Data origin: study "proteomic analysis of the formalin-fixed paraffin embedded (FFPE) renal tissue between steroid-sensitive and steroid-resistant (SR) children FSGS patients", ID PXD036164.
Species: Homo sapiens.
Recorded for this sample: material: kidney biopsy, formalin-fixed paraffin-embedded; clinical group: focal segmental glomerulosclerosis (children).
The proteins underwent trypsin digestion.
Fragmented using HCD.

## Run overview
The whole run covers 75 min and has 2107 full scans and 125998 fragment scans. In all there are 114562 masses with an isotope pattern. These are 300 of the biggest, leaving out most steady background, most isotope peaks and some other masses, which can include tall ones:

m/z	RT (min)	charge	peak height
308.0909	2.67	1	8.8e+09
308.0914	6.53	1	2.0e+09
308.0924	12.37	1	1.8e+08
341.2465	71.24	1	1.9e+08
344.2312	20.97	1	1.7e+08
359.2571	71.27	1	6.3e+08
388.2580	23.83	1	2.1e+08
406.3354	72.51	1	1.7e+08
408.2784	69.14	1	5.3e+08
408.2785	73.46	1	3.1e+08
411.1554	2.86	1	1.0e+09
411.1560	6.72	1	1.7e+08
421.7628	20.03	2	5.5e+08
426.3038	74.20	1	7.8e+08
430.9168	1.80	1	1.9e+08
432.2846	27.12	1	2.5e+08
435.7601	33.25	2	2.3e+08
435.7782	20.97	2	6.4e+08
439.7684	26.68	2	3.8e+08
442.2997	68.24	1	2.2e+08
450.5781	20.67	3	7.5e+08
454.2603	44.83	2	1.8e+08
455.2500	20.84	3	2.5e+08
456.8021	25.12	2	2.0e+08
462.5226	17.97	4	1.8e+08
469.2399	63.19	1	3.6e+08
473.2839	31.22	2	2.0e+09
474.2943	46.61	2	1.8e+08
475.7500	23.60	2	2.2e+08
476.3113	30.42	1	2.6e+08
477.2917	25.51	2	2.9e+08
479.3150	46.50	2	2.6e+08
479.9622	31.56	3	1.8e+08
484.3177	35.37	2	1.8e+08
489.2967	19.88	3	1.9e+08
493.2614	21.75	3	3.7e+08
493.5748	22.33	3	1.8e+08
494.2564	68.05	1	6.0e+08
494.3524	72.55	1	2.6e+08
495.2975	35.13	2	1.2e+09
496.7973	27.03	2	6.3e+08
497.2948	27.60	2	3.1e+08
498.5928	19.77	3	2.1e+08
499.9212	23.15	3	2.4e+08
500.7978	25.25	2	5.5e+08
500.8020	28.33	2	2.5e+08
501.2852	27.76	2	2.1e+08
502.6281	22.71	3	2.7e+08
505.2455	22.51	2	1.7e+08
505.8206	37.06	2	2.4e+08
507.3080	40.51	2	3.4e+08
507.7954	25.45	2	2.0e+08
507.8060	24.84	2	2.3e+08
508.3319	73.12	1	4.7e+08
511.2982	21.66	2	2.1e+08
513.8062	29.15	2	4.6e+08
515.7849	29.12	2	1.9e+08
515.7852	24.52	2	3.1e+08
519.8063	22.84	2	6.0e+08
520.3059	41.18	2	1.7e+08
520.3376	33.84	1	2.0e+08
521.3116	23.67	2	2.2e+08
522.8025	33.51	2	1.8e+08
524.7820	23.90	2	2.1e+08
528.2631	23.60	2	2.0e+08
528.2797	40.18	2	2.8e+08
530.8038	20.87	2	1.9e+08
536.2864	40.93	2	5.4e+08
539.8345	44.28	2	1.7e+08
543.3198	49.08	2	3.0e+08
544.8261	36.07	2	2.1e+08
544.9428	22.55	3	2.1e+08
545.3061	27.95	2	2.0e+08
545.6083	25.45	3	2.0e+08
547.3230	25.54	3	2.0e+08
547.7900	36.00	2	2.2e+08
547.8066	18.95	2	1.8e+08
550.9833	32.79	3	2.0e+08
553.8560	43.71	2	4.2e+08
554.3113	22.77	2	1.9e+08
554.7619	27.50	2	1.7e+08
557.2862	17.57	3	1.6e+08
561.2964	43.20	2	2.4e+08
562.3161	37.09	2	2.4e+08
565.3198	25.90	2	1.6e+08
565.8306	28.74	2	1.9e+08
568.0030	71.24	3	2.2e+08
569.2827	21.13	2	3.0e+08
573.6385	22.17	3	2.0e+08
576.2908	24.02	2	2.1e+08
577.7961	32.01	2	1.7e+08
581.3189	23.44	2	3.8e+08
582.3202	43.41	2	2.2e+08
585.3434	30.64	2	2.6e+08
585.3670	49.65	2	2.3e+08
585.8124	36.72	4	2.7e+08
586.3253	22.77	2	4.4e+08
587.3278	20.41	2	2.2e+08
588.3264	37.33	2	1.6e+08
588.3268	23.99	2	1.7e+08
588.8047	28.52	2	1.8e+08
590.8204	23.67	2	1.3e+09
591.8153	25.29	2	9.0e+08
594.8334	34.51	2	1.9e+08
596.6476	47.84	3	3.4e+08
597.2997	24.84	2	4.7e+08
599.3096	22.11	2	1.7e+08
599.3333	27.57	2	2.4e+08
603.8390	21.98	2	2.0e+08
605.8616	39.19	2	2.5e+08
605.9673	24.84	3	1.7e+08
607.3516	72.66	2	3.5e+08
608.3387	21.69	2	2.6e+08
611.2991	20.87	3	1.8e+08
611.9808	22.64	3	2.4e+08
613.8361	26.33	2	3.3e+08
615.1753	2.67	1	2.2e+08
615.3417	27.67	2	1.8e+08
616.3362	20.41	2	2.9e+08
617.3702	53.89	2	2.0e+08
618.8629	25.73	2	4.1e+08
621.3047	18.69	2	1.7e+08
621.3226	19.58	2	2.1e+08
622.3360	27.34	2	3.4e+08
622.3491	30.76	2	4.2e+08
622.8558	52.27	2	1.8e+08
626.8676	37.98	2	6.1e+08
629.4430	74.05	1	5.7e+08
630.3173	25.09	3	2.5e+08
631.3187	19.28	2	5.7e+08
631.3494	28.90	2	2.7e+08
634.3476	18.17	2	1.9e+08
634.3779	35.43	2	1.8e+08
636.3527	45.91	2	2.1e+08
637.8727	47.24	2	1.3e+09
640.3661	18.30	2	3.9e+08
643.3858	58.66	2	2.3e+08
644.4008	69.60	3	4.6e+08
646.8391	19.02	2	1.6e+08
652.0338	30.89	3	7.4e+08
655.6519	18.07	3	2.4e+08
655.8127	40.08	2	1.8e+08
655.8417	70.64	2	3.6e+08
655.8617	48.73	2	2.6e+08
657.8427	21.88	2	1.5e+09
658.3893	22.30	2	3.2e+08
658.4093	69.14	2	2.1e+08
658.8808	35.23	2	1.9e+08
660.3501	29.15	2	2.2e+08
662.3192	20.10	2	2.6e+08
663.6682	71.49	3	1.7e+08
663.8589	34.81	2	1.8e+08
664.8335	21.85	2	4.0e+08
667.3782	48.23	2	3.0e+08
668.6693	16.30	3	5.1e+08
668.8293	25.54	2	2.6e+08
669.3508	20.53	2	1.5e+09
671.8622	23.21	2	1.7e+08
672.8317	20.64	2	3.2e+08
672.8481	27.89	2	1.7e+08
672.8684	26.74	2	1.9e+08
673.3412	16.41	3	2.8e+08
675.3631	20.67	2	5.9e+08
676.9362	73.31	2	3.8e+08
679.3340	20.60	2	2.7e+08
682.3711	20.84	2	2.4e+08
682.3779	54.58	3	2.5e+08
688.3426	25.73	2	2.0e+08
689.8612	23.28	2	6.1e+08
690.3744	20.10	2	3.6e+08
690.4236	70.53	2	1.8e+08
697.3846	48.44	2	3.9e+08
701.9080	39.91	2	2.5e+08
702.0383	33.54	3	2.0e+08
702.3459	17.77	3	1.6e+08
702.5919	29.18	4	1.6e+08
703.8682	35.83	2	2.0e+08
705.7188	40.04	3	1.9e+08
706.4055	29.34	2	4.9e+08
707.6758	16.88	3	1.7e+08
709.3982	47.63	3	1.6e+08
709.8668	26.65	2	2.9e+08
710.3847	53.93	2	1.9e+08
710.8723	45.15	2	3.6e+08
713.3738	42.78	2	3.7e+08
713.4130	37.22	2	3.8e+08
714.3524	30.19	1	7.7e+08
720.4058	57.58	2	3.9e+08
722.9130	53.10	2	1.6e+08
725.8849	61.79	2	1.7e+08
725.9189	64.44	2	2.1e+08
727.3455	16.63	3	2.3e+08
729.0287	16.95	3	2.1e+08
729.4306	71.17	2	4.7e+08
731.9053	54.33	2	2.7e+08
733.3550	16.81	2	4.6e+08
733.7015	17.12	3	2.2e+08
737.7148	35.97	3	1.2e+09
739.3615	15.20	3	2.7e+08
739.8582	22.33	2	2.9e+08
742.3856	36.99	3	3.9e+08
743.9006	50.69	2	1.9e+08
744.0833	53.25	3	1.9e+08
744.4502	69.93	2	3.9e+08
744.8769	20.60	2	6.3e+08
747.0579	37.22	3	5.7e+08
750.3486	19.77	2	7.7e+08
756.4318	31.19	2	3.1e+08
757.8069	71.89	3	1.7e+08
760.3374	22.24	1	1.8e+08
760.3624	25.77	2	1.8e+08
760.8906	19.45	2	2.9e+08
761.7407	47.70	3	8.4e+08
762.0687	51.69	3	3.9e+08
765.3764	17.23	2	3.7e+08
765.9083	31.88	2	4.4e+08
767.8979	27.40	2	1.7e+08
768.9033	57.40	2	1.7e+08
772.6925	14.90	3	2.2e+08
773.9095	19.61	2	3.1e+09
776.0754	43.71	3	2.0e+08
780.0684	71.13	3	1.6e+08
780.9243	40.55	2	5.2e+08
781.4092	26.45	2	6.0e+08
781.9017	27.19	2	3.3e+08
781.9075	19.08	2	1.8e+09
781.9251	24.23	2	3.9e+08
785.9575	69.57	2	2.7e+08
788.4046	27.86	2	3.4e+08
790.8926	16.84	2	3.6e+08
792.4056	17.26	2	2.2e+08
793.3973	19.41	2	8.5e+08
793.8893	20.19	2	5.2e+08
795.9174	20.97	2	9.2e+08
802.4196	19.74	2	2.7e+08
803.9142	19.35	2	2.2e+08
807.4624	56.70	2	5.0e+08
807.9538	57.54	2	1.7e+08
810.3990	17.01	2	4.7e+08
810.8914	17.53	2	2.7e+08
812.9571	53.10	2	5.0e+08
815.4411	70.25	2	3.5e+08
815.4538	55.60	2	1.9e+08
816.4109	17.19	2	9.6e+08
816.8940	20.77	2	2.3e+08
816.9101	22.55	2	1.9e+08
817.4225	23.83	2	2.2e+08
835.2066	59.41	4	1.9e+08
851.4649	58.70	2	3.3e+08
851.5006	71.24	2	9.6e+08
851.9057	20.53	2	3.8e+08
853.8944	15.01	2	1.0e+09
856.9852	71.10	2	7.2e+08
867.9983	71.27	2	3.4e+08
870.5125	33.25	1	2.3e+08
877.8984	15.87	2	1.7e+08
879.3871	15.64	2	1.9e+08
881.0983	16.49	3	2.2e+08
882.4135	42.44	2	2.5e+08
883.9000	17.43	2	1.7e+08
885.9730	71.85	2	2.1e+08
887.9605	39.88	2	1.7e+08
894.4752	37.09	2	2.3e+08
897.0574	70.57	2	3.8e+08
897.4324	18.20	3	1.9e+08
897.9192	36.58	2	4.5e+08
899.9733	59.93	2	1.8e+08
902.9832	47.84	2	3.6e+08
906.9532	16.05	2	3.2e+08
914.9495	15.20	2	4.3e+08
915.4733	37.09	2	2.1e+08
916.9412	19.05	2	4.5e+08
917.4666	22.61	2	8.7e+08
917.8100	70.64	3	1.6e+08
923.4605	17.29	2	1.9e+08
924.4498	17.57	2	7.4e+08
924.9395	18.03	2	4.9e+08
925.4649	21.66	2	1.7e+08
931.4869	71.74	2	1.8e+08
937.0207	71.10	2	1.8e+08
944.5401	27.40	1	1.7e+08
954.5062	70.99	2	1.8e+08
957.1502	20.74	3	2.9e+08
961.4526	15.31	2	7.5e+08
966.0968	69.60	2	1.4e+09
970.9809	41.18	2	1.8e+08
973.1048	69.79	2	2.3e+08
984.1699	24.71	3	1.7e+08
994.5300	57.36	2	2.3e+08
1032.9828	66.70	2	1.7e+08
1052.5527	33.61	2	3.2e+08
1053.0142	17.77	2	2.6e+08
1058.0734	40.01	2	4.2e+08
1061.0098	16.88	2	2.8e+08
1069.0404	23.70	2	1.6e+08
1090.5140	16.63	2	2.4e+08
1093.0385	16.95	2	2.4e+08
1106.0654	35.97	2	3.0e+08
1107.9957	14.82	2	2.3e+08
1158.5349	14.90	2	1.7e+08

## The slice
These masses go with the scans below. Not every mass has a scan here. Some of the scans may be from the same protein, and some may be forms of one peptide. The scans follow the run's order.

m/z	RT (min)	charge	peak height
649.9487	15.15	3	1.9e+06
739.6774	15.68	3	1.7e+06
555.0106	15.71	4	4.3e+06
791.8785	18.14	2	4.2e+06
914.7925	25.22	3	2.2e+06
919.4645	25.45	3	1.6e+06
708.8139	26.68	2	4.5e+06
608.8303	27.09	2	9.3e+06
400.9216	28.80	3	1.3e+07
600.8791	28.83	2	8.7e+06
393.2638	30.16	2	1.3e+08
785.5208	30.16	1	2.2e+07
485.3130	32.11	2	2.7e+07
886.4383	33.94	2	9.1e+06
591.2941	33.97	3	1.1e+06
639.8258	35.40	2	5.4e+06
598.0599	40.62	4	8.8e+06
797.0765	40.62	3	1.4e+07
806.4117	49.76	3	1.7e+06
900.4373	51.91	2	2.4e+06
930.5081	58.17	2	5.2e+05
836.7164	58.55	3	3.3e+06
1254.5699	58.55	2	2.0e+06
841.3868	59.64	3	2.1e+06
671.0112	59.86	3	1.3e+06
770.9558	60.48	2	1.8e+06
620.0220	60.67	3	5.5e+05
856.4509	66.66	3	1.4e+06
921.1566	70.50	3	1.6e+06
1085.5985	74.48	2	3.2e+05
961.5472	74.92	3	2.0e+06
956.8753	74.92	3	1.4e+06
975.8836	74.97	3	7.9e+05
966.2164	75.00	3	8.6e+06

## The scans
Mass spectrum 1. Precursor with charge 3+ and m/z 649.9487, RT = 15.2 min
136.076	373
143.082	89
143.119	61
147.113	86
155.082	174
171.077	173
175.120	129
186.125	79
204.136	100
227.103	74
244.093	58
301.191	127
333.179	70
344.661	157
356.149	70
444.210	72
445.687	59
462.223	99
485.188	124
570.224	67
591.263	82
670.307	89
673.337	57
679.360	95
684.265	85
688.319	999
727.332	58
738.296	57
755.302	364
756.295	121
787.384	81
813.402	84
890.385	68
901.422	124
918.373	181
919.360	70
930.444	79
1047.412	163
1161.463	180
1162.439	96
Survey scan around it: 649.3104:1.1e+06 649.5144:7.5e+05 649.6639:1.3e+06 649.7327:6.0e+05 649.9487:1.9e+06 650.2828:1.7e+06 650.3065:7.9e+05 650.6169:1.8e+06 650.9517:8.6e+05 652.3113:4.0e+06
Peak identities: [(147.113, "y1 +K"), (204.136, "y2 +G"), (333.179, "y3 +E"), (462.223, "y4 +E"), (591.263, "y5 +E"), (688.319, "y6 +P"), (344.661, "y6^2"), (787.384, "y7 +V"), (901.422, "y8 +N"), (570.224, "b5"), (684.265, "b6 +N"), (755.302, "b7 +A"), (918.373, "b8 +Y"), (1047.412, "b9 +E"), (1161.463, "b10 +N"), (186.125, "y2-H2O"), (444.210, "y4-H2O"), (670.307, "y6-H2O"), (227.103, "internal PE"), (244.093, "internal EN"), (356.149, "internal PEE"), (485.188, "internal PEEE"), (136.076, "imm(Y)")]
Match: SSEHENAYENVPEEEGK (prob. 99%)
Source protein: PDZK1-interacting protein 1 (PDZK1IP1, Q13113)

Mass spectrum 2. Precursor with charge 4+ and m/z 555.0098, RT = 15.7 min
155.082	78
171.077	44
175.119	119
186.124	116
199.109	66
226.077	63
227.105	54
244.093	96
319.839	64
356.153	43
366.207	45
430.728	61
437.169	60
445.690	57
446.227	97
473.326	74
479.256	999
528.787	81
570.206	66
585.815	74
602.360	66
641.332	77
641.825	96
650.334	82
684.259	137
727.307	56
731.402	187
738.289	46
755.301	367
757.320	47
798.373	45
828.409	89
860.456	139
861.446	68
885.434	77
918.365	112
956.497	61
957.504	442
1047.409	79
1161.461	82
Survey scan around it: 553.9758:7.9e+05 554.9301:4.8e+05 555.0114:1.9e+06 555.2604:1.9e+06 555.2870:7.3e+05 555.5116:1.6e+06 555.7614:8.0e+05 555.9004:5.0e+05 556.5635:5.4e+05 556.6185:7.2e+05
Compared with scan 1, this peptide measures about 269.19 Da heavier. Recurring here: that scan's b6, b7, b8, b9 and b10. Moved by the same mass: that scan's y2 to 473.326 (y4 here), y3 to 602.360 (y5 here), y4 to 731.402 (y6 here), y5 to 860.456 (y7 here), y6 to 957.504 (y8 here).
Peak identities: [(175.119, "y1 +R"), (473.326, "y4 +GK[Methyl]V"), (602.360, "y5 +E"), (731.402, "y6 +E"), (366.207, "y6^2"), (860.456, "y7 +E"), (430.728, "y7^2"), (957.504, "y8 +P"), (479.256, "y8^2"), (319.839, "y8^3"), (528.787, "y9^2 +V"), (585.815, "y10^2 +N"), (650.334, "y11^2 +E"), (570.206, "b5"), (684.259, "b6 +N"), (755.301, "b7 +A"), (918.365, "b8 +Y"), (1047.409, "b9 +E"), (1161.461, "b10 +N"), (641.332, "y11-H2O^2"), (641.825, "y11-NH3^2"), (727.307, "a7"), (199.109, "internal PE-CO"), (227.105, "internal PE"), (244.093, "internal EN")]
Match: SSEHENAYENVPEEEGK[Methyl]VR (prob. 80%); alternatively none of these (prob. 20%)
Source protein: PDZK1-interacting protein 1 (PDZK1IP1, Q13113), if the peptide is right

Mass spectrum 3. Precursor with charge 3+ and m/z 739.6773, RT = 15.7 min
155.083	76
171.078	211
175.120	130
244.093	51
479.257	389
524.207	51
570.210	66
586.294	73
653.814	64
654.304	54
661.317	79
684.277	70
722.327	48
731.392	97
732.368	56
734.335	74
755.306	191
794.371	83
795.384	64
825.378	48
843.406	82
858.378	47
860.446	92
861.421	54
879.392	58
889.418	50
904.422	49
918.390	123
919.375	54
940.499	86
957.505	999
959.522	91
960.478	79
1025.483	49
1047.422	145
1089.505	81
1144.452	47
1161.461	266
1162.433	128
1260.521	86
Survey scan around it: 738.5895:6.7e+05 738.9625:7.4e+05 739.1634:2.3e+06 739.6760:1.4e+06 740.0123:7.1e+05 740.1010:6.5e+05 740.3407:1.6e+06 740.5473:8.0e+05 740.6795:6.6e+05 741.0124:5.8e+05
Peak identities: [(175.120, "y1 +R"), (731.392, "y6"), (860.446, "y7 +E"), (957.505, "y8 +P"), (479.257, "y8^2"), (570.210, "b5"), (755.306, "b7 +NA"), (1047.422, "b9 +YE"), (524.207, "b9^2"), (1161.461, "b10 +N"), (1260.521, "b11 +V"), (843.406, "y7-NH3"), (244.093, "internal EN")]
Match: SSEHENAYENVPEEEGK[Methyl]VR (prob. 15%); alternatively SSEHENAYENVPE[Methyl]EEGKVR (prob. 5%); alternatively SSEHENAYENVPEE[Methyl]EGKVR (prob. 5%); alternatively SSEHENAYENVPEEE[Methyl]GKVR (prob. 5%); alternatively none of these (prob. 70%)
Positional isomers that this scan does not fully resolve.
Source protein: PDZK1-interacting protein 1 (PDZK1IP1, Q13113), if the peptide is right

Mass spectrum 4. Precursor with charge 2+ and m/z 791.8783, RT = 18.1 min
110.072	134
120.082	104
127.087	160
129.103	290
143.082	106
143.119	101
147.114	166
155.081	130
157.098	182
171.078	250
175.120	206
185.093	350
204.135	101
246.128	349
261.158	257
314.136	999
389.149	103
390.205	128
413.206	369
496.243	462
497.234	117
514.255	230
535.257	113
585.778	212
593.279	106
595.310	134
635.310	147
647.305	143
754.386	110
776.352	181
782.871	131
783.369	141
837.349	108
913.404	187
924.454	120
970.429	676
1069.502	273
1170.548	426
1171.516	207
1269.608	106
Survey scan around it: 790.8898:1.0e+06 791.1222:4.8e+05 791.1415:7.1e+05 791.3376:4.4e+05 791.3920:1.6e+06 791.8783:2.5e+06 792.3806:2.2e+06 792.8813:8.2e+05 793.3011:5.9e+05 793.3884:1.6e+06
Peak identities: [(147.114, "y1 +K"), (204.135, "y2 +G"), (261.158, "y3 +G"), (390.205, "y4 +E"), (647.305, "y6 +QE"), (776.352, "y7 +E"), (913.404, "y8 +H"), (970.429, "y9 +G"), (1069.502, "y10 +V"), (535.257, "y10^2"), (1170.548, "y11 +T"), (585.778, "y11^2"), (1269.608, "y12 +V"), (635.310, "y12^2"), (185.093, "b2 +[Formyl]-GV"), (314.136, "b3 +E"), (413.206, "b4 +V"), (514.255, "b5 +T"), (129.103, "y1-H2O"), (496.243, "b5-H2O"), (595.310, "b6-H2O"), (157.098, "a2"), (782.871, "precursor-H2O^2"), (783.369, "precursor-NH3^2"), (110.072, "imm(H)")]
Match: [Formyl]-GVEVTVGHEQEEGGK (prob. 90%)
Source protein: Glutamine amidotransferase-like class 1 domain-containing protein 3, mitochondrial (GATD3, P0DPI2)

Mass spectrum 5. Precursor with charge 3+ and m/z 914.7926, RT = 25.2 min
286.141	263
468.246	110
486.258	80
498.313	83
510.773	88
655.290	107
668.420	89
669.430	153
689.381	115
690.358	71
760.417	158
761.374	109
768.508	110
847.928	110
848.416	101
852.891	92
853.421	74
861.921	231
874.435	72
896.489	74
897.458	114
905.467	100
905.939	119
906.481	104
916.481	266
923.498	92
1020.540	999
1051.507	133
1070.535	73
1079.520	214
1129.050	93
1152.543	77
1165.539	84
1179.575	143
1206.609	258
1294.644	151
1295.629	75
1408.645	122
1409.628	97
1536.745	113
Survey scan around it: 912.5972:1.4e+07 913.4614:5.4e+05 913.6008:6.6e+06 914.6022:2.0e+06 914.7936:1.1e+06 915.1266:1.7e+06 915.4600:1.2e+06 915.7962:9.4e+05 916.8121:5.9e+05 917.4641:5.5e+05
Peak identities: [(689.381, "y7"), (760.417, "y8 +A"), (923.498, "y9 +Y"), (1020.540, "y10 +P"), (510.773, "y10^2"), (1206.609, "y11 +W"), (1079.520, "y20^2"), (1129.050, "y21^2 +V"), (1179.575, "y22^2 +T"), (286.141, "b3 +GVE"), (486.258, "b5 +VT"), (1165.539, "b11"), (1408.645, "b14 +EGG"), (1536.745, "b15 +K"), (861.921, "b16^2 +W"), (905.467, "y9-H2O"), (468.246, "b5-H2O"), (852.891, "b16-H2O^2")]
Match: GVEVTVGHEQEEGGKWPYAGTAEAIK (prob. 90%)
Source protein: Glutamine amidotransferase-like class 1 domain-containing protein 3, mitochondrial (GATD3, P0DPI2)

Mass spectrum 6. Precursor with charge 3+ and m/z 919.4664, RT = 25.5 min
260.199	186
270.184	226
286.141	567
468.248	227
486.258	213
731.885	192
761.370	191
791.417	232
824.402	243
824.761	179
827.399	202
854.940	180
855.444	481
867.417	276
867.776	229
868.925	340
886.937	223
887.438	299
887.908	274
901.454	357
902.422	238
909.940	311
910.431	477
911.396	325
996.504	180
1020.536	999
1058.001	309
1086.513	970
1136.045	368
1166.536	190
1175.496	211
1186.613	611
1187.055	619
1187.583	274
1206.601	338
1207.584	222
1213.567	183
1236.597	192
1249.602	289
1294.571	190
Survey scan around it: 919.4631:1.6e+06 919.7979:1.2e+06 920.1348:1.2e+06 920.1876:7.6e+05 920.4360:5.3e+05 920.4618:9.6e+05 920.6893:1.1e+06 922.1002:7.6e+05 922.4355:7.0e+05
Peak identities: [(260.199, "y2 +IK"), (1020.536, "y10"), (1206.601, "y11 +W"), (731.885, "y14^2 +GGK[Methyl]"), (1058.001, "y19^2"), (1086.513, "y20^2 +G"), (1136.045, "y21^2 +V"), (286.141, "b3 +GVE"), (486.258, "b5 +VT"), (1294.571, "b12"), (868.925, "b16^2"), (1213.567, "b23^2"), (468.248, "b5-H2O")]
Match: GVEVTVGHEQEEGGK[Methyl]WPYAGTAEAIK (prob. 35%); alternatively none of these (prob. 65%)
Source protein: Glutamine amidotransferase-like class 1 domain-containing protein 3, mitochondrial (GATD3, P0DPI2), if the peptide is right

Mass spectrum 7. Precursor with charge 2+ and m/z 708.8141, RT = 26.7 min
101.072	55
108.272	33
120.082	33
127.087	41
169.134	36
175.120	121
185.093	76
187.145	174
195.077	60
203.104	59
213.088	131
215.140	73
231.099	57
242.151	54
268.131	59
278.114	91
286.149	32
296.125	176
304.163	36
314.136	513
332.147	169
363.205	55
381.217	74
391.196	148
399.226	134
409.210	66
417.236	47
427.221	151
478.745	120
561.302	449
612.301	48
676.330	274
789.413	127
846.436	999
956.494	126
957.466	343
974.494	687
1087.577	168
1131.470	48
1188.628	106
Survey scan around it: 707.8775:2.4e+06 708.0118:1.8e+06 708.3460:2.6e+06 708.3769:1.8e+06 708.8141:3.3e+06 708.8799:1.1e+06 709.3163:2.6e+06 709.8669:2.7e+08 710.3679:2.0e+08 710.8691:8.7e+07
Peak identities: [(175.120, "y1 +R"), (304.163, "y2 +E"), (1131.470, "y9"), (286.149, "b2 +VW"), (120.082, "imm(F)")]
Match: VWDYETGDFER (prob. 90%)
Source protein: Platelet-activating factor acetylhydrolase IB subunit beta (PAFAH1B1, P43034)

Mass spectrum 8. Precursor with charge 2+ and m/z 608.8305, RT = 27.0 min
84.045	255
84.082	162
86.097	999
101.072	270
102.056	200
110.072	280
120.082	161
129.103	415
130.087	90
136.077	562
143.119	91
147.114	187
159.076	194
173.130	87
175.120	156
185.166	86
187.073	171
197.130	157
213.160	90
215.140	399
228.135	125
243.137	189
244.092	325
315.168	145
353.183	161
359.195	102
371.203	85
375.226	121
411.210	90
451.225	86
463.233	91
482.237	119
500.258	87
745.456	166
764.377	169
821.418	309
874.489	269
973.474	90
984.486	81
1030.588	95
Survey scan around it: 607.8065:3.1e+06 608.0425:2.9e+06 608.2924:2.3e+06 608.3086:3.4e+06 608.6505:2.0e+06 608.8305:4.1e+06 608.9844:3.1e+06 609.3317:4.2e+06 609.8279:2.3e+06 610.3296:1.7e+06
Peak identities: [(147.114, "y1 +K"), (375.226, "y3 +VE"), (745.456, "y7"), (874.489, "y8 +E"), (1030.588, "y10 +GV"), (187.073, "b2 +N[Deamidated]A"), (244.092, "b3 +G"), (129.103, "y1-H2O"), (130.087, "y1-NH3"), (159.076, "a2"), (228.135, "internal AGV"), (84.045, "imm(E-H2O)"), (84.082, "imm(K-NH3)"), (86.097, "imm(L/I)"), (102.056, "imm(E)")]
Match: N[Deamidated]AGVEGSLIVEK (prob. 98%)
Source protein: 60 kDa heat shock protein, mitochondrial (HSPD1, P10809)

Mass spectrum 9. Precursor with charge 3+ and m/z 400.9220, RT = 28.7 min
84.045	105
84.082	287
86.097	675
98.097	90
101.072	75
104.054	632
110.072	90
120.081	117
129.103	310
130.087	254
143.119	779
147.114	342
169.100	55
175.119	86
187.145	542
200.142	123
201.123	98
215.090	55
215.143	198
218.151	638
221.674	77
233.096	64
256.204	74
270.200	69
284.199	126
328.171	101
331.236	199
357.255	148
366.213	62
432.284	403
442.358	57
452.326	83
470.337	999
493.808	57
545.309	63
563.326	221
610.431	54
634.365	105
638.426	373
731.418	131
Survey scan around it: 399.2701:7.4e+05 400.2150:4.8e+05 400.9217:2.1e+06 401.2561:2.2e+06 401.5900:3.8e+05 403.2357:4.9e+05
Peak identities: [(147.114, "y1 +K"), (218.151, "y2 +A"), (331.236, "y3 +I"), (432.284, "y4 +T"), (563.326, "y5 +M"), (634.365, "y6 +A"), (731.418, "y7 +P"), (366.213, "y7^2"), (493.808, "y9^2 +K[Methyl]I"), (215.143, "b2 +TL"), (357.255, "b3 +K[Methyl]"), (470.337, "b4 +I"), (284.199, "b5^2 +P"), (638.426, "b6 +A"), (129.103, "y1-H2O"), (130.087, "y1-NH3"), (200.142, "y2-H2O"), (201.123, "y2-NH3"), (545.309, "y5-H2O"), (452.326, "b4-H2O"), (187.145, "a2"), (610.431, "a6"), (233.096, "internal MT"), (256.204, "internal LK[Methyl]"), (84.082, "imm(K-NH3)"), (86.097, "imm(L/I)"), (104.054, "imm(M)")]
Match: TLK[Methyl]IPAMTIAK (prob. 90%)
Source protein: 60 kDa heat shock protein, mitochondrial (HSPD1, P10809)

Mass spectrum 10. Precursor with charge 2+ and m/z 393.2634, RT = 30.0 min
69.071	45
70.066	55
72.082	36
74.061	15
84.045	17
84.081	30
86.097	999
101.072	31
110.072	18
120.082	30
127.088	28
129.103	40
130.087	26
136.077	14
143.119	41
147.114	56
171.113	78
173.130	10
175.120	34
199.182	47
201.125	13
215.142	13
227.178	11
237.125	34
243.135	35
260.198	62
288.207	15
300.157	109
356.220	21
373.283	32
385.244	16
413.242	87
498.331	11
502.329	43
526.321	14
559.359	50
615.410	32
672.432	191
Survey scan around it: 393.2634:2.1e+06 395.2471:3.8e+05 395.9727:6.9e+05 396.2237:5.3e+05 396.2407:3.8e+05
Peak identities: [(147.114, "y1 +K"), (260.198, "y2 +I"), (373.283, "y3 +I"), (502.329, "y4 +E"), (615.410, "y5 +I"), (672.432, "y6 +G"), (171.113, "b2 +IG"), (413.242, "b4 +IE"), (526.321, "b5 +I"), (129.103, "y1-H2O"), (130.087, "y1-NH3"), (143.119, "a2"), (385.244, "a4"), (498.331, "a5"), (199.182, "internal II-CO"), (215.142, "internal IE-CO"), (227.178, "internal II"), (243.135, "internal IE"), (300.157, "internal GIE"), (356.220, "internal IEI"), (84.045, "imm(E-H2O)"), (84.081, "imm(K-NH3)"), (86.097, "imm(L/I)")]
Match: IGIEIIK (prob. 99%)
Source protein: 60 kDa heat shock protein, mitochondrial (HSPD1, P10809)

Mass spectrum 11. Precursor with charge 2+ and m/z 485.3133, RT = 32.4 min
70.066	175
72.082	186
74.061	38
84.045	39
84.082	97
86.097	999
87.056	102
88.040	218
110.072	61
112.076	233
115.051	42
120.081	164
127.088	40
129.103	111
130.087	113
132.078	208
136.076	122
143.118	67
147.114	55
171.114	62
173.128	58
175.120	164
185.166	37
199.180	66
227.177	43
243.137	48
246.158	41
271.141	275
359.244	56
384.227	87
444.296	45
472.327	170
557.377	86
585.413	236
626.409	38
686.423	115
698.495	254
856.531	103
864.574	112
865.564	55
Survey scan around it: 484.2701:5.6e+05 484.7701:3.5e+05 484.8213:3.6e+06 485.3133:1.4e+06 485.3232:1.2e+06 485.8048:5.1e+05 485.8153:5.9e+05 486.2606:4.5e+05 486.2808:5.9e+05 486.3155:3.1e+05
Relative to scan 10, the neutral mass is about 184.10 Da heavier. Shared peaks include scan 10's b2. Shifted by that mass: scan 10's y2 to 444.296 (y3 here), y3 to 557.377 (y4 here), y4 to 686.423 (y5 here), y6 to 856.531 (y7 here).
Peak identities: [(175.120, "y1 +R"), (444.296, "y3 +IK[Formyl]"), (557.377, "y4 +I"), (686.423, "y5 +E"), (856.531, "y7 +GI"), (171.114, "b2 +IG"), (143.118, "a2"), (84.045, "imm(E-H2O)"), (86.097, "imm(L/I)")]
Match: IGIEIIK[Formyl]R (prob. 75%); alternatively none of these (prob. 25%)
Source protein: 60 kDa heat shock protein, mitochondrial (HSPD1, P10809), if the peptide is right

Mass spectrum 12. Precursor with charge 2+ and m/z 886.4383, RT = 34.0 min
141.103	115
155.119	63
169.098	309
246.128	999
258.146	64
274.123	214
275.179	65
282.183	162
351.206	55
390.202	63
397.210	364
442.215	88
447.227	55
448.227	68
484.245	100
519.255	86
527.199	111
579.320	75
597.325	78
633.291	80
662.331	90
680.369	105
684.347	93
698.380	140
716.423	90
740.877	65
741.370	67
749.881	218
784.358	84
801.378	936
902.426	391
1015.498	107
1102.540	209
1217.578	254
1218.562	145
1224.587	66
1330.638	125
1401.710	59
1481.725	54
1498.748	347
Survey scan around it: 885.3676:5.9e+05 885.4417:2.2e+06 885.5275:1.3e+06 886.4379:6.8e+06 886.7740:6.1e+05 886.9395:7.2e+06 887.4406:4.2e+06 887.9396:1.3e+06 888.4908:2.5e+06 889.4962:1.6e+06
Peak identities: [(390.202, "y3 +DQK"), (633.291, "y5 +NE"), (801.378, "y7 +PA"), (902.426, "y8 +T"), (1015.498, "y9 +L"), (1102.540, "y10 +S"), (1217.578, "y11 +D"), (1330.638, "y12 +L"), (1401.710, "y13 +A"), (1498.748, "y14 +P"), (749.881, "y14^2"), (274.123, "b2 +C[Carbamidomethyl]I"), (442.215, "b4 +PA"), (258.146, "y2-NH3"), (784.358, "y7-NH3"), (1481.725, "y14-NH3"), (740.877, "y14-H2O^2"), (741.370, "y14-NH3^2"), (246.128, "a2"), (141.103, "internal PA-CO"), (169.098, "internal PA"), (282.183, "internal IPA"), (397.210, "internal PALD"), (484.245, "internal PALDS"), (597.325, "internal PALDSL")]
Match: C[Carbamidomethyl]IPALDSLTPANEDQK (prob. 99%)
Source protein: 60 kDa heat shock protein, mitochondrial (HSPD1, P10809)

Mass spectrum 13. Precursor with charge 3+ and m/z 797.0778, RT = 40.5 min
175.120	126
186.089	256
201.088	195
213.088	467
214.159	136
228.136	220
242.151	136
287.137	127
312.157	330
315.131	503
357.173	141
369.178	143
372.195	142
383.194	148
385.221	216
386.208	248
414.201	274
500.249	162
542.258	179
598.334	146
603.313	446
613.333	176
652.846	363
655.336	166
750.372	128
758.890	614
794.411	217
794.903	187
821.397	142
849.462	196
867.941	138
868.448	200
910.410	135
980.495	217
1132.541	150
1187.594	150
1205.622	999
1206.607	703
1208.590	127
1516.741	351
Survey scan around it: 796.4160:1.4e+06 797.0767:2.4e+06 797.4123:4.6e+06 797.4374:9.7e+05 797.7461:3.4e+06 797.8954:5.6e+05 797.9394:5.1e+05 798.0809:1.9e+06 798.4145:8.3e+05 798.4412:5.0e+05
Peak identities: [(385.221, "y3 +HTK"), (500.249, "y4 +D"), (613.333, "y5 +I"), (849.462, "y7 +HV"), (980.495, "y8 +M"), (1205.622, "y10 +PQ"), (603.313, "y10^2"), (652.846, "y11^2 +V"), (758.890, "y13^2 +PD"), (794.411, "y14^2 +A"), (867.941, "y15^2 +F"), (186.089, "b3 +GGA"), (315.131, "b4 +E"), (414.201, "b5 +V"), (542.258, "b6 +Q"), (1187.594, "y10-H2O"), (750.372, "y13-NH3^2"), (287.137, "a4"), (386.208, "a5"), (201.088, "internal AE"), (213.088, "internal PD"), (228.136, "internal VQ"), (242.151, "internal QI"), (312.157, "internal PDV"), (383.194, "internal APDV"), (868.448, "y15^2 13C")]
Match: GGAEVQIFAPDVPQMHVIDHTK (prob. 99%)
Source protein: Glutamine amidotransferase-like class 1 domain-containing protein 3, mitochondrial (GATD3, P0DPI2)

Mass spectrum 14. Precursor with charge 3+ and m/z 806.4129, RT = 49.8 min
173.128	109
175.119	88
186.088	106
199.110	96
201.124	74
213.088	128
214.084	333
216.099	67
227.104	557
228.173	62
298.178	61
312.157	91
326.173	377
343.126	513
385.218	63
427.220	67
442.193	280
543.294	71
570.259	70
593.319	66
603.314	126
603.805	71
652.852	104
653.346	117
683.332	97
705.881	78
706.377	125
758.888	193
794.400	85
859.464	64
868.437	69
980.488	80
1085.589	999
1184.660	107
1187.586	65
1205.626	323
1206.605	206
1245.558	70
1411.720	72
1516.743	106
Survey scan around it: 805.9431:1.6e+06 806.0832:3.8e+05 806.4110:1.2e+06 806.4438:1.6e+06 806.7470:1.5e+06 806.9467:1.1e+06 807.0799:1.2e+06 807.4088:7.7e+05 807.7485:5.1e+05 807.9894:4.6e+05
Compared with scan 13, this peptide measures about 28.01 Da heavier. Shared peaks include scan 13's y3, y8, y10, y10^2, y11^2, y13^2 and y14^2. Shifted by that mass: that scan's b6 to 570.259.
Peak identities: [(385.218, "y3 +HTK"), (980.488, "y8"), (1205.626, "y10 +PQ"), (603.314, "y10^2"), (652.852, "y11^2 +V"), (1516.743, "y13 +PD"), (758.888, "y13^2"), (794.400, "y14^2 +A"), (214.084, "b3 +[Formyl]-GGA"), (343.126, "b4 +E"), (442.193, "b5 +V"), (570.259, "b6 +Q"), (683.332, "b7 +I"), (1187.586, "y10-H2O"), (186.088, "a3"), (312.157, "internal PDV"), (706.377, "internal PQMHVI")]
Match: [Formyl]-GGAEVQIFAPDVPQMHVIDHTK (prob. 85%); alternatively none of these (prob. 15%)
Source protein: Glutamine amidotransferase-like class 1 domain-containing protein 3, mitochondrial (GATD3, P0DPI2)

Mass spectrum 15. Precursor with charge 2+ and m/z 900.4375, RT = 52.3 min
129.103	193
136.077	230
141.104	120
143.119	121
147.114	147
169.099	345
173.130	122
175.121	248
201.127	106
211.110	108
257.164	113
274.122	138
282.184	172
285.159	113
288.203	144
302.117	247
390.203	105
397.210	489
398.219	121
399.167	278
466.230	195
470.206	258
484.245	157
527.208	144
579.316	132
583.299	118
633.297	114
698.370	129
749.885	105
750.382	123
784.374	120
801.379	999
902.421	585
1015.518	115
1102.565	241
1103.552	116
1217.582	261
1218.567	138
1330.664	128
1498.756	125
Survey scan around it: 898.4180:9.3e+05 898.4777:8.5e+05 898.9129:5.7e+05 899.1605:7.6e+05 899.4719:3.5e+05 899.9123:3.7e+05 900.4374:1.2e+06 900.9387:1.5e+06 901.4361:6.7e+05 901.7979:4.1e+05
Against scan 12, the neutral mass is about 28.00 Da heavier. Recurring here: that scan's y5, y7, y8, y9, y11, y12, y14 and y14^2. Moved by the same mass: that scan's b2 to 302.117, b4 to 470.206.
Peak identities: [(147.114, "y1 +K"), (390.203, "y3 +DQ"), (633.297, "y5 +NE"), (801.379, "y7 +PA"), (902.421, "y8 +T"), (1015.518, "y9 +L"), (1102.565, "y10 +S"), (1217.582, "y11 +D"), (1330.664, "y12 +L"), (1498.756, "y14 +PA"), (749.885, "y14^2"), (302.117, "b2 +[Formyl]-C[Carbamidomethyl]I"), (399.167, "b3 +P"), (470.206, "b4 +A"), (583.299, "b5 +L"), (129.103, "y1-H2O"), (257.164, "y2-H2O"), (274.122, "a2"), (141.104, "internal PA-CO"), (169.099, "internal PA"), (173.130, "internal SL-CO"), (201.127, "internal SL"), (282.184, "internal IPA"), (397.210, "internal PALD"), (484.245, "internal PALDS"), (750.382, "y14^2 13C")]
Match: [Formyl]-C[Carbamidomethyl]IPALDSLTPANEDQK (prob. 85%); alternatively none of these (prob. 15%)
Source protein: 60 kDa heat shock protein, mitochondrial (HSPD1, P10809)

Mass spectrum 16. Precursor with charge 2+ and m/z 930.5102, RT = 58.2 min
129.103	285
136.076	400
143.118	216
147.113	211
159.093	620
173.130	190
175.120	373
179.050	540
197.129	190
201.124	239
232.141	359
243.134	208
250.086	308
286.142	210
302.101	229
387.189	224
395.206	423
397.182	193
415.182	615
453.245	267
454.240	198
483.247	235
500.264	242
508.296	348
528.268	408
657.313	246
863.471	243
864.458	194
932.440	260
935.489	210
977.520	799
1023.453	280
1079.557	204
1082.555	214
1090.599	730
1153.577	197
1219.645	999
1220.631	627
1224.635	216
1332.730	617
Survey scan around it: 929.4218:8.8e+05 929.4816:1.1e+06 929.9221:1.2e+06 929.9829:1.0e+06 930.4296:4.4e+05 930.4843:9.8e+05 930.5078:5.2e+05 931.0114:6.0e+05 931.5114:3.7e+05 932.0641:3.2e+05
Peak identities: [(175.120, "y1 +R"), (232.141, "y2 +G"), (395.206, "y3 +Y"), (508.296, "y4 +L"), (863.471, "y7 +NQI"), (977.520, "y8 +N"), (1090.599, "y9 +I"), (1219.645, "y10 +E"), (1332.730, "y11 +L"), (286.142, "b3 +IGD"), (415.182, "b4 +E"), (528.268, "b5 +L"), (143.118, "a2"), (387.189, "a4"), (243.134, "internal EL"), (302.101, "internal GDE"), (136.076, "imm(Y)")]
Match: IGDELLEINNQILYGR (prob. 99%)
Source protein: InaD-like protein (PATJ, Q8NI35)

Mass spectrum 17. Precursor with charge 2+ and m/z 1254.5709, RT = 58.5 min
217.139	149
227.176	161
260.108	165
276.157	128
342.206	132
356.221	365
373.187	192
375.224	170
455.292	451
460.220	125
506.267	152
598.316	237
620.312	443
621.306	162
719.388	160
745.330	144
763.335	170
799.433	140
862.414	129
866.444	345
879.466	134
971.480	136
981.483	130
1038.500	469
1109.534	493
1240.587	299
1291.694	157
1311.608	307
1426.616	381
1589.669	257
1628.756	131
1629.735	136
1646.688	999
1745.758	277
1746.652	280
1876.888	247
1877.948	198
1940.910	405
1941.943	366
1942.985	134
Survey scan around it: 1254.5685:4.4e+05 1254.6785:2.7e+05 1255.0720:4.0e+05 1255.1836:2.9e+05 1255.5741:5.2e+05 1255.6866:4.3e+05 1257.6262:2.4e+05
Peak identities: [(276.157, "y2 +EK"), (375.224, "y3 +V"), (506.267, "y4 +M"), (620.312, "y5 +N"), (719.388, "y6 +V"), (866.444, "y7 +F"), (981.483, "y8 +D"), (1038.500, "y9 +G"), (1109.534, "y10 +A"), (1240.587, "y11 +M"), (1311.608, "y12 +A"), (1426.616, "y13 +D"), (1589.669, "y14 +Y"), (1646.688, "y15 +G"), (1745.758, "y16 +V"), (373.187, "b3 +IMQ"), (460.220, "b4 +S"), (763.335, "b7 +SSE"), (862.414, "b8 +V"), (745.330, "b7-H2O"), (217.139, "a2"), (260.108, "internal MQ")]
Match: IMQSSSEVGYDAMAGDFVNMVEK (prob. 99%)
Source protein: 60 kDa heat shock protein, mitochondrial (HSPD1, P10809)

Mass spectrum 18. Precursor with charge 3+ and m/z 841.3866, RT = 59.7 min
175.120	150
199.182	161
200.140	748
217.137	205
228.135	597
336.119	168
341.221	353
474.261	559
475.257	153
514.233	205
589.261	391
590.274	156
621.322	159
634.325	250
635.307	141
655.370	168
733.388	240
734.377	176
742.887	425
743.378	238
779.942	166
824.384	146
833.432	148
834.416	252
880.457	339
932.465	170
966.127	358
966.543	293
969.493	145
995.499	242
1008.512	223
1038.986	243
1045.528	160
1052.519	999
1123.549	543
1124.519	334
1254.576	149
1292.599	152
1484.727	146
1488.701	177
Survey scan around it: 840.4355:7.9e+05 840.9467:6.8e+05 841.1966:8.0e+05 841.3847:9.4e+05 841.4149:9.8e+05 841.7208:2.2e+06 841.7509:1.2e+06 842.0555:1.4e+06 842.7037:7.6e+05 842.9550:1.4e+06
Peak identities: [(634.325, "y5"), (733.388, "y6 +V"), (880.457, "y7 +F"), (995.499, "y8 +D"), (1052.519, "y9 +G"), (1123.549, "y10 +A"), (1254.576, "y11 +M"), (217.137, "a2"), (336.119, "internal GYD")]
Match: IMQSSSEVGYDAMAGDFVNMVE[Methyl]K (prob. 30%); alternatively IMQSSSEVGYDAMAGDFVNMVEK[Methyl] (prob. 5%); alternatively none of these (prob. 65%)
Positional isomers that this scan does not fully resolve.
Source protein: 60 kDa heat shock protein, mitochondrial (HSPD1, P10809), if the peptide is right

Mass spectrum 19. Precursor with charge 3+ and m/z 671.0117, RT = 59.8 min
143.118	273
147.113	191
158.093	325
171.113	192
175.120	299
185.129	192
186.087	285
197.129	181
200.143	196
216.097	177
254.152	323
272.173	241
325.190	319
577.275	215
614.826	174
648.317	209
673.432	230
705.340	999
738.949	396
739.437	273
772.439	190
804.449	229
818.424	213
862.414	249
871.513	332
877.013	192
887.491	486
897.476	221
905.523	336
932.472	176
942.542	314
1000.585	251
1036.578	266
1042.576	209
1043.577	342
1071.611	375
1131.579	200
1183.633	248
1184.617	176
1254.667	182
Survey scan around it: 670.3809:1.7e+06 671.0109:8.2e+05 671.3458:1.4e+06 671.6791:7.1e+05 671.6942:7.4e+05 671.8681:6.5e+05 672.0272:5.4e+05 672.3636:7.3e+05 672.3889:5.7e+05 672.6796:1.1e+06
Peak identities: [(147.113, "y1 +K"), (673.432, "y6"), (905.523, "y8 +TM"), (1036.578, "y9 +M"), (1183.633, "y10 +F"), (1254.667, "y11 +A"), (186.087, "b2 +NA"), (887.491, "y8-H2O"), (158.093, "a2")]
Match: NATNVEQAFMTMAAEIK[Methyl]K (prob. 25%); alternatively NATNVEQAFMTMAAE[Methyl]IKK (prob. 10%); alternatively none of these (prob. 65%)
Positional isomers that this scan does not fully resolve.
Source protein: Ras-related protein Rab-1B (RAB1B, Q9H0U4) (or a close relative), if the peptide is right

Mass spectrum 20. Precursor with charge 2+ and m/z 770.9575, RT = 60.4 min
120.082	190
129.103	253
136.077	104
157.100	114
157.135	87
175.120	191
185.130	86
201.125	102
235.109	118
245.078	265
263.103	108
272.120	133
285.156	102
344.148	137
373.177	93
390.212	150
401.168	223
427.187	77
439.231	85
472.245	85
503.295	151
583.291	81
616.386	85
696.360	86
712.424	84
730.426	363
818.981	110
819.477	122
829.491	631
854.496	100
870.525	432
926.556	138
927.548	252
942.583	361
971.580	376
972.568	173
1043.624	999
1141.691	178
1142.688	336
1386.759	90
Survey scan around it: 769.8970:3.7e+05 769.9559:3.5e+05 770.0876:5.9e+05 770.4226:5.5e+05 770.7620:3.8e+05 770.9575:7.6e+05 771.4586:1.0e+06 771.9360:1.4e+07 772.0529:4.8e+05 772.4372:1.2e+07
Peak identities: [(175.120, "y1 +R"), (870.525, "y7"), (971.580, "y8 +T"), (1141.691, "y10 +GI"), (185.130, "b2 +IA"), (439.231, "b6-H2O"), (157.135, "a2")]
Match: IAGGTGITPMLQLIR (prob. 90%)
Source protein: NADH-cytochrome b5 reductase 1 (CYB5R1, Q9UHQ9) (or a close relative)

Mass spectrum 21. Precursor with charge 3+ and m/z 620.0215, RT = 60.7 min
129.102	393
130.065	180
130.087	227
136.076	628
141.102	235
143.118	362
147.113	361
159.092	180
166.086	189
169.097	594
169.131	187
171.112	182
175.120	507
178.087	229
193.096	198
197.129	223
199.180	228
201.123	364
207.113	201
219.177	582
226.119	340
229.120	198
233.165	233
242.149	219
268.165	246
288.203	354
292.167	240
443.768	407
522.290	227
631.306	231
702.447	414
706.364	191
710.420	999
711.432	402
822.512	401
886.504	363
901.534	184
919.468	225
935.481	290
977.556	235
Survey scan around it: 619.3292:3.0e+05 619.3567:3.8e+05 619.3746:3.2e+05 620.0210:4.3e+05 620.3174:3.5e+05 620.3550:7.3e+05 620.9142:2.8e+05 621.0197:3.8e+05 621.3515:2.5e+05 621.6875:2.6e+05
Peak identities: [(175.120, "y1 +R"), (288.203, "y2 +I"), (886.504, "y7"), (443.768, "y7^2"), (171.112, "b2 +LG"), (143.118, "a2")]
Match: LGMIAGGTGITPM[Oxidation]LQLIR (prob. 60%); alternatively none of these (prob. 40%)
Source protein: NADH-cytochrome b5 reductase 1 (CYB5R1, Q9UHQ9) (or a close relative), if the peptide is right

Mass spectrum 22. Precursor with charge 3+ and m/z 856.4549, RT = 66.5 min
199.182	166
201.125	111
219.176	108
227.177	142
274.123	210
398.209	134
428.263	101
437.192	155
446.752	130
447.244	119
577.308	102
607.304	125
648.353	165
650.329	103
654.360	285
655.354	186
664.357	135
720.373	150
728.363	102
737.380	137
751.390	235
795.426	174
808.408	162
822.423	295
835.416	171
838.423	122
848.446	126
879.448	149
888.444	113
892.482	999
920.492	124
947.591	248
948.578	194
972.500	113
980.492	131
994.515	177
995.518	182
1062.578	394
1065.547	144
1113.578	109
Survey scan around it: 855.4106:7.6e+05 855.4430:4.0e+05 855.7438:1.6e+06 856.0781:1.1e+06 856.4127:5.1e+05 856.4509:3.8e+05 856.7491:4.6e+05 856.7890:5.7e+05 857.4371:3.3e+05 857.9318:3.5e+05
Peak identities: [(648.353, "y6"), (795.426, "y7 +F"), (398.209, "y7^2"), (892.482, "y8 +P"), (1062.578, "y10 +GI"), (972.500, "b9"), (838.423, "b16^2"), (201.125, "y2-NH3")]
Match: VVDNTTAK[Methyl]EFADSLGIPFLETSAK (prob. 20%); alternatively VVDNTTAKE[Methyl]FADSLGIPFLETSAK (prob. 10%); alternatively VVD[Methyl]NTTAKEFADSLGIPFLETSAK (prob. 5%); alternatively none of these (prob. 65%)
Positional isomers that this scan does not fully resolve.
Source protein: Ras-related protein Rab-1B (RAB1B, Q9H0U4) (or a close relative), if the peptide is right

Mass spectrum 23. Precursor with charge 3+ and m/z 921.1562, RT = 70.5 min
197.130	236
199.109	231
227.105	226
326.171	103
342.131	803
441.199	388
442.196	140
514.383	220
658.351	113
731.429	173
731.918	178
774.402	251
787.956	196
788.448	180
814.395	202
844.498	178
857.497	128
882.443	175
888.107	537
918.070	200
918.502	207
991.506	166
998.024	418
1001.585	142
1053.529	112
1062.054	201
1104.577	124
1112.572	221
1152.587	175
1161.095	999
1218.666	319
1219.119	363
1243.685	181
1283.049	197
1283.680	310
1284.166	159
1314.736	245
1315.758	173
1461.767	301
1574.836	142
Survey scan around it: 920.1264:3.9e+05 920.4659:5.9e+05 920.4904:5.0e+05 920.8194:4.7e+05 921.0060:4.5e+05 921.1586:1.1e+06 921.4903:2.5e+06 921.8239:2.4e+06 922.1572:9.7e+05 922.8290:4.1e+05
Peak identities: [(1001.585, "y8"), (1243.685, "y10 +NQ"), (1314.736, "y11 +A"), (787.956, "y13^2 +LF"), (844.498, "y14^2 +L"), (998.024, "y16^2 +C[Carbamidomethyl]F"), (1062.054, "y17^2 +Q"), (1112.572, "y18^2 +T"), (197.130, "b2 +VP"), (326.171, "b3 +E"), (441.199, "b4 +D"), (1152.587, "y19-NH3^2"), (342.131, "internal PED"), (442.196, "internal DPTQ")]
Match: VPEDPTQC[Carbamidomethyl]FLLFANQTEK[Methyl]DIILR (prob. 50%); alternatively VPEDPTQC[Carbamidomethyl]FLLFANQTE[Methyl]KDIILR (prob. 20%); alternatively VPEDPTQC[Carbamidomethyl]FLLFANQTEKD[Methyl]IILR (prob. 15%); alternatively none of these (prob. 15%)
Positional isomers that this scan does not fully resolve.
Source protein: NADH-cytochrome b5 reductase 1 (CYB5R1, Q9UHQ9)

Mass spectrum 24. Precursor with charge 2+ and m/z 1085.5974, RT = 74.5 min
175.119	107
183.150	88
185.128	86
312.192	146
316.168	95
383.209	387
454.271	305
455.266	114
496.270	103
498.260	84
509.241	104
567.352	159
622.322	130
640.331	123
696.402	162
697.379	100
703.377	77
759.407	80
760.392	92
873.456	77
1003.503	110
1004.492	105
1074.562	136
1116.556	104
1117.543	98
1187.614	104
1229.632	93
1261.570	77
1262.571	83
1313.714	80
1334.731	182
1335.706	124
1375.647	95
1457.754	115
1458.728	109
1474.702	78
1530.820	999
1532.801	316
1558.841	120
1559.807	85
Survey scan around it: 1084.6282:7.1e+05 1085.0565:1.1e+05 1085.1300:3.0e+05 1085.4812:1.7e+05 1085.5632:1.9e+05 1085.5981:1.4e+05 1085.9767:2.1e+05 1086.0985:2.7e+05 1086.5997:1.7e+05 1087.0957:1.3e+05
Peak identities: [(175.119, "y1 +R"), (759.407, "y8"), (1074.562, "y11 +AMI"), (1334.731, "y13 +FI"), (1530.820, "y15 +PV"), (640.331, "b7"), (509.241, "b6-H2O"), (622.322, "b7-H2O"), (316.168, "internal IAM")]
Match: GSPLGDIPVFIAMIQASGVAAR (prob. 60%); alternatively none of these (prob. 40%)
Source protein: InaD-like protein (PATJ, Q8NI35), if the peptide is right

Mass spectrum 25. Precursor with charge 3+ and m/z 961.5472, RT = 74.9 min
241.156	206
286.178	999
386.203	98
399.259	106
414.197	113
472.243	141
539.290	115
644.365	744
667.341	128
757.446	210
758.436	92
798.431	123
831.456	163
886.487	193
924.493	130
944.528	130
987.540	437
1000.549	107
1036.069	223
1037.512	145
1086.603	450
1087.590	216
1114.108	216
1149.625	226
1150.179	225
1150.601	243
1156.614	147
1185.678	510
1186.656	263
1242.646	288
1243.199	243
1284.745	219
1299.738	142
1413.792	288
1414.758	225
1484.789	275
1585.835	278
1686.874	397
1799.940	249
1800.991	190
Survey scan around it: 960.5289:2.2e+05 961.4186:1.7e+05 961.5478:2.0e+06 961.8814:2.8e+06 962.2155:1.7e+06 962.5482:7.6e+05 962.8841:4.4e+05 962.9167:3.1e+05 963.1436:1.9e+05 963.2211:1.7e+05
Peak identities: [(644.365, "y5"), (757.446, "y6 +I"), (886.487, "y7 +E"), (987.540, "y8 +T"), (1086.603, "y9 +V"), (1185.678, "y10 +V"), (1284.745, "y11 +V"), (1413.792, "y12 +E"), (1000.549, "y18^2"), (1036.069, "y19^2 +A"), (1114.108, "y21^2 +GV"), (1149.625, "y22^2 +A"), (286.178, "b3 +TAL"), (399.259, "b4 +L")]
Match: TALLDAAGVASLLTTAEVVVTEIPK[Methyl]EEK (prob. 50%); alternatively TALLDAAGVASLLTTAEVVVTEIPKE[Methyl]EK (prob. 15%); alternatively TALLDAAGVASLLTTAEVVVTEIPKEE[Methyl]K (prob. 15%); alternatively none of these (prob. 20%)
Positional isomers that this scan does not fully resolve.
Source protein: 60 kDa heat shock protein, mitochondrial (HSPD1, P10809)

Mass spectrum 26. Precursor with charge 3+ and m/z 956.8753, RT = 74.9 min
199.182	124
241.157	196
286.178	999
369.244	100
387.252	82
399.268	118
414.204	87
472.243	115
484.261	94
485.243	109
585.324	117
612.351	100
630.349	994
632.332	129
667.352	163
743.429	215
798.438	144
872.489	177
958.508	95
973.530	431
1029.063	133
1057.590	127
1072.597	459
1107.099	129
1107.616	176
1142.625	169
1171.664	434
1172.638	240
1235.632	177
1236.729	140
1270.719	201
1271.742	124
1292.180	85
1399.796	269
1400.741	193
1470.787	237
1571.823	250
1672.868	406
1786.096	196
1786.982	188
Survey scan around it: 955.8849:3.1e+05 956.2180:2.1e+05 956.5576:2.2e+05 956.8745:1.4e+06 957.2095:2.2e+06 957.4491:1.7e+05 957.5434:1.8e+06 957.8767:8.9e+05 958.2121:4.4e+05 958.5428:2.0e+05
Peak identities: [(630.349, "y5"), (743.429, "y6 +I"), (872.489, "y7 +E"), (973.530, "y8 +T"), (1072.597, "y9 +V"), (1171.664, "y10 +V"), (1270.719, "y11 +V"), (1470.787, "y13 +AE"), (1571.823, "y14 +T"), (1672.868, "y15 +T"), (1029.063, "y19^2"), (1107.099, "y21^2 +GV"), (1142.625, "y22^2 +A"), (286.178, "b3 +TAL"), (399.268, "b4 +L"), (585.324, "b6 +DA")]
Match: TALLDAAGVASLLTTAEVVVTEIPKEEK (prob. 99%)
Source protein: 60 kDa heat shock protein, mitochondrial (HSPD1, P10809)

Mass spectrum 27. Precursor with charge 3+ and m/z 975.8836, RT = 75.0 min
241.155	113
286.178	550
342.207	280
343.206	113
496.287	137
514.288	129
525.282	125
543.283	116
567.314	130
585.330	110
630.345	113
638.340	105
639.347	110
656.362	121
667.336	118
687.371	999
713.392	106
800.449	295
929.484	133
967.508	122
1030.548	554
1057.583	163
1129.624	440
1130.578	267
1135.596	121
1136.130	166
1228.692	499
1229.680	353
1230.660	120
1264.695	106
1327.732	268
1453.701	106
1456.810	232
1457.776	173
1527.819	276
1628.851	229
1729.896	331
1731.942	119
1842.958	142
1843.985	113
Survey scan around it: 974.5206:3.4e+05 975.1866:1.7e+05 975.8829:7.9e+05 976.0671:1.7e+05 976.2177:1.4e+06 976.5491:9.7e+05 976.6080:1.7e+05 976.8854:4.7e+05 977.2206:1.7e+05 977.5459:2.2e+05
Peak identities: [(687.371, "y5"), (800.449, "y6 +I"), (929.484, "y7 +E"), (1030.548, "y8 +T"), (1129.624, "y9 +V"), (1228.692, "y10 +V"), (1327.732, "y11 +V"), (1456.810, "y12 +E"), (1527.819, "y13 +A"), (1628.851, "y14 +T"), (1729.896, "y15 +T"), (1057.583, "y19^2"), (286.178, "b3 +TAL"), (514.288, "b5 +LD"), (585.330, "b6 +A"), (656.362, "b7 +A"), (713.392, "b8 +G"), (567.314, "b6-H2O"), (638.340, "b7-H2O")]
Match: TALLDAAGVASLLTTAEVVVTEIPKE[Carbamidomethyl]EK (prob. 30%); alternatively TALLDAAGVASLLTTAEVVVTEIPKEE[Carbamidomethyl]K (prob. 30%); alternatively TALLDAAGVASLLTTAEVVVTEIPK[Carbamidomethyl]EEK (prob. 15%); alternatively none of these (prob. 25%)
Positional isomers that this scan does not fully resolve.
Source protein: 60 kDa heat shock protein, mitochondrial (HSPD1, P10809), if the peptide is right

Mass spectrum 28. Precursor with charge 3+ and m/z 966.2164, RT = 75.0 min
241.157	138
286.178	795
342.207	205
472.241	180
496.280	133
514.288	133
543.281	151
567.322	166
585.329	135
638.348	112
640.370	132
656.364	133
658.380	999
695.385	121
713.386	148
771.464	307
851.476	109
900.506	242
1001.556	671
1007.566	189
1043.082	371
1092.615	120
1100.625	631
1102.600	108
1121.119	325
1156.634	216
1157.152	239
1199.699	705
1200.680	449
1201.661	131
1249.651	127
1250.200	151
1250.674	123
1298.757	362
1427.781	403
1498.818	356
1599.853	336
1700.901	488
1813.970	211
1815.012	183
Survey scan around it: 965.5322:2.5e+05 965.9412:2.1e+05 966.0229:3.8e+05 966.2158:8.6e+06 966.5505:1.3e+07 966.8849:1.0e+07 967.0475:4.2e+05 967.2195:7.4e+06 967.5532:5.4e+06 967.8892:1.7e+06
Peak identities: [(658.380, "y5"), (771.464, "y6 +I"), (900.506, "y7 +E"), (1001.556, "y8 +T"), (1100.625, "y9 +V"), (1199.699, "y10 +V"), (1298.757, "y11 +V"), (1427.781, "y12 +E"), (1498.818, "y13 +A"), (1599.853, "y14 +T"), (1700.901, "y15 +T"), (1007.566, "y18^2 +SLL"), (1043.082, "y19^2 +A"), (1092.615, "y20^2 +V"), (1121.119, "y21^2 +G"), (1156.634, "y22^2 +A"), (286.178, "b3 +TAL"), (514.288, "b5 +LD"), (585.329, "b6 +A"), (656.364, "b7 +A"), (713.386, "b8 +G"), (640.370, "y5-H2O"), (496.280, "b5-H2O"), (567.322, "b6-H2O"), (638.348, "b7-H2O"), (695.385, "b8-H2O")]
Match: TALLDAAGVASLLTTAEVVVTEIPK[Methyl]E[Methyl]EK (prob. 30%); alternatively TALLDAAGVASLLTTAEVVVTEIPK[Methyl]EE[Methyl]K (prob. 30%); alternatively TALLDAAGVASLLTTAEVVVTEIPKE[Methyl]E[Methyl]K (prob. 10%); alternatively TALLDAAGVASLLTTAEVVVTEIPK[Methyl]EEK[Methyl] (prob. 10%); alternatively none of these (prob. 20%)
Positional isomers that this scan does not fully resolve.
Source protein: 60 kDa heat shock protein, mitochondrial (HSPD1, P10809)

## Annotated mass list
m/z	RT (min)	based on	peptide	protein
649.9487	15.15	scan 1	SSEHENAYENVPEEEGK	PDZK1IP1
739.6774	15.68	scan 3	SSEHENAYENVPEEEGK[Methyl]VR (only a guess)	PDZK1IP1, if the peptide is right
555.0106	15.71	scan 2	SSEHENAYENVPEEEGK[Methyl]VR (uncertain)	PDZK1IP1, if the peptide is right
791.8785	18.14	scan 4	[Formyl]-GVEVTVGHEQEEGGK	GATD3
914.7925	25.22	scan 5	GVEVTVGHEQEEGGKWPYAGTAEAIK	GATD3
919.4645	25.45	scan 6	GVEVTVGHEQEEGGK[Methyl]WPYAGTAEAIK (only a guess)	GATD3, if the peptide is right
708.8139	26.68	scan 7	VWDYETGDFER	PAFAH1B1
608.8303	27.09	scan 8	N[Deamidated]AGVEGSLIVEK	HSPD1
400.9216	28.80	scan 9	TLK[Methyl]IPAMTIAK	HSPD1
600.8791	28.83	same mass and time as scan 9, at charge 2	TLK[Methyl]IPAMTIAK	HSPD1
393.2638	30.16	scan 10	IGIEIIK	HSPD1
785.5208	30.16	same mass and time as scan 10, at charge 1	IGIEIIK	HSPD1
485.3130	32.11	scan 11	IGIEIIK[Formyl]R (uncertain)	HSPD1, if the peptide is right
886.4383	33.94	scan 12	C[Carbamidomethyl]IPALDSLTPANEDQK	HSPD1
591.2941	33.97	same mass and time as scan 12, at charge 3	C[Carbamidomethyl]IPALDSLTPANEDQK	HSPD1
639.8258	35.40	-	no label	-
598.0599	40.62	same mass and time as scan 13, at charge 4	GGAEVQIFAPDVPQMHVIDHTK	GATD3
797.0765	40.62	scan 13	GGAEVQIFAPDVPQMHVIDHTK	GATD3
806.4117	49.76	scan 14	[Formyl]-GGAEVQIFAPDVPQMHVIDHTK	GATD3
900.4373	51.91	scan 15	[Formyl]-C[Carbamidomethyl]IPALDSLTPANEDQK	HSPD1
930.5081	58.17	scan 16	IGDELLEINNQILYGR	PATJ
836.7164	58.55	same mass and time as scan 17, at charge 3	IMQSSSEVGYDAMAGDFVNMVEK	HSPD1
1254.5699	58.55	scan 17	IMQSSSEVGYDAMAGDFVNMVEK	HSPD1
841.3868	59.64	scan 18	IMQSSSEVGYDAMAGDFVNMVE[Methyl]K (only a guess)	HSPD1, if the peptide is right
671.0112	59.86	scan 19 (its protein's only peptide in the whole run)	NATNVEQAFMTMAAEIK[Methyl]K (only a guess)	RAB1B (or a close relative), if the peptide is right (rests on one peptide)
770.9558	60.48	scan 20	IAGGTGITPMLQLIR	CYB5R1 (or a close relative)
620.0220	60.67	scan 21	LGMIAGGTGITPM[Oxidation]LQLIR (uncertain)	CYB5R1 (or a close relative), if the peptide is right
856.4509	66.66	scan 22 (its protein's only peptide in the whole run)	VVDNTTAK[Methyl]EFADSLGIPFLETSAK (only a guess)	RAB1B (or a close relative), if the peptide is right (rests on one peptide)
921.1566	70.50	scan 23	VPEDPTQC[Carbamidomethyl]FLLFANQTEK[Methyl]DIILR (site uncertain)	CYB5R1
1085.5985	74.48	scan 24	GSPLGDIPVFIAMIQASGVAAR (uncertain)	PATJ, if the peptide is right
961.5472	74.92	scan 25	TALLDAAGVASLLTTAEVVVTEIPK[Methyl]EEK (site uncertain)	HSPD1
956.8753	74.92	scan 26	TALLDAAGVASLLTTAEVVVTEIPKEEK	HSPD1
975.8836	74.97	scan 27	TALLDAAGVASLLTTAEVVVTEIPKE[Carbamidomethyl]EK (only a guess)	HSPD1, if the peptide is right
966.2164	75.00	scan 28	TALLDAAGVASLLTTAEVVVTEIPK[Methyl]E[Methyl]EK (site uncertain)	HSPD1

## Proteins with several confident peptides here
- Scans 4, 5, 13 and 14: 3 peptides of Glutamine amidotransferase-like class 1 domain-containing protein 3, mitochondrial (GATD3, P0DPI2). These scans cover residues 73-94 and 189-214 of its 268 residues. Scan 6 may belong here too.
- Scans 8, 9, 10, 12, 15, 17, 25, 26 and 28: 6 peptides of 60 kDa heat shock protein, mitochondrial (HSPD1, P10809). These scans cover residues 447-469, 471-516 and 527-554 of its 573 residues. Scans 11, 18 and 27 may belong here too.
- Scans 20 and 23: 2 peptides of NADH-cytochrome b5 reductase 1 (CYB5R1, Q9UHQ9). These scans cover residues 182-196 and 201-223 of its 305 residues. 1 of the peptides could also come from a close relative. Scan 21 may belong here too.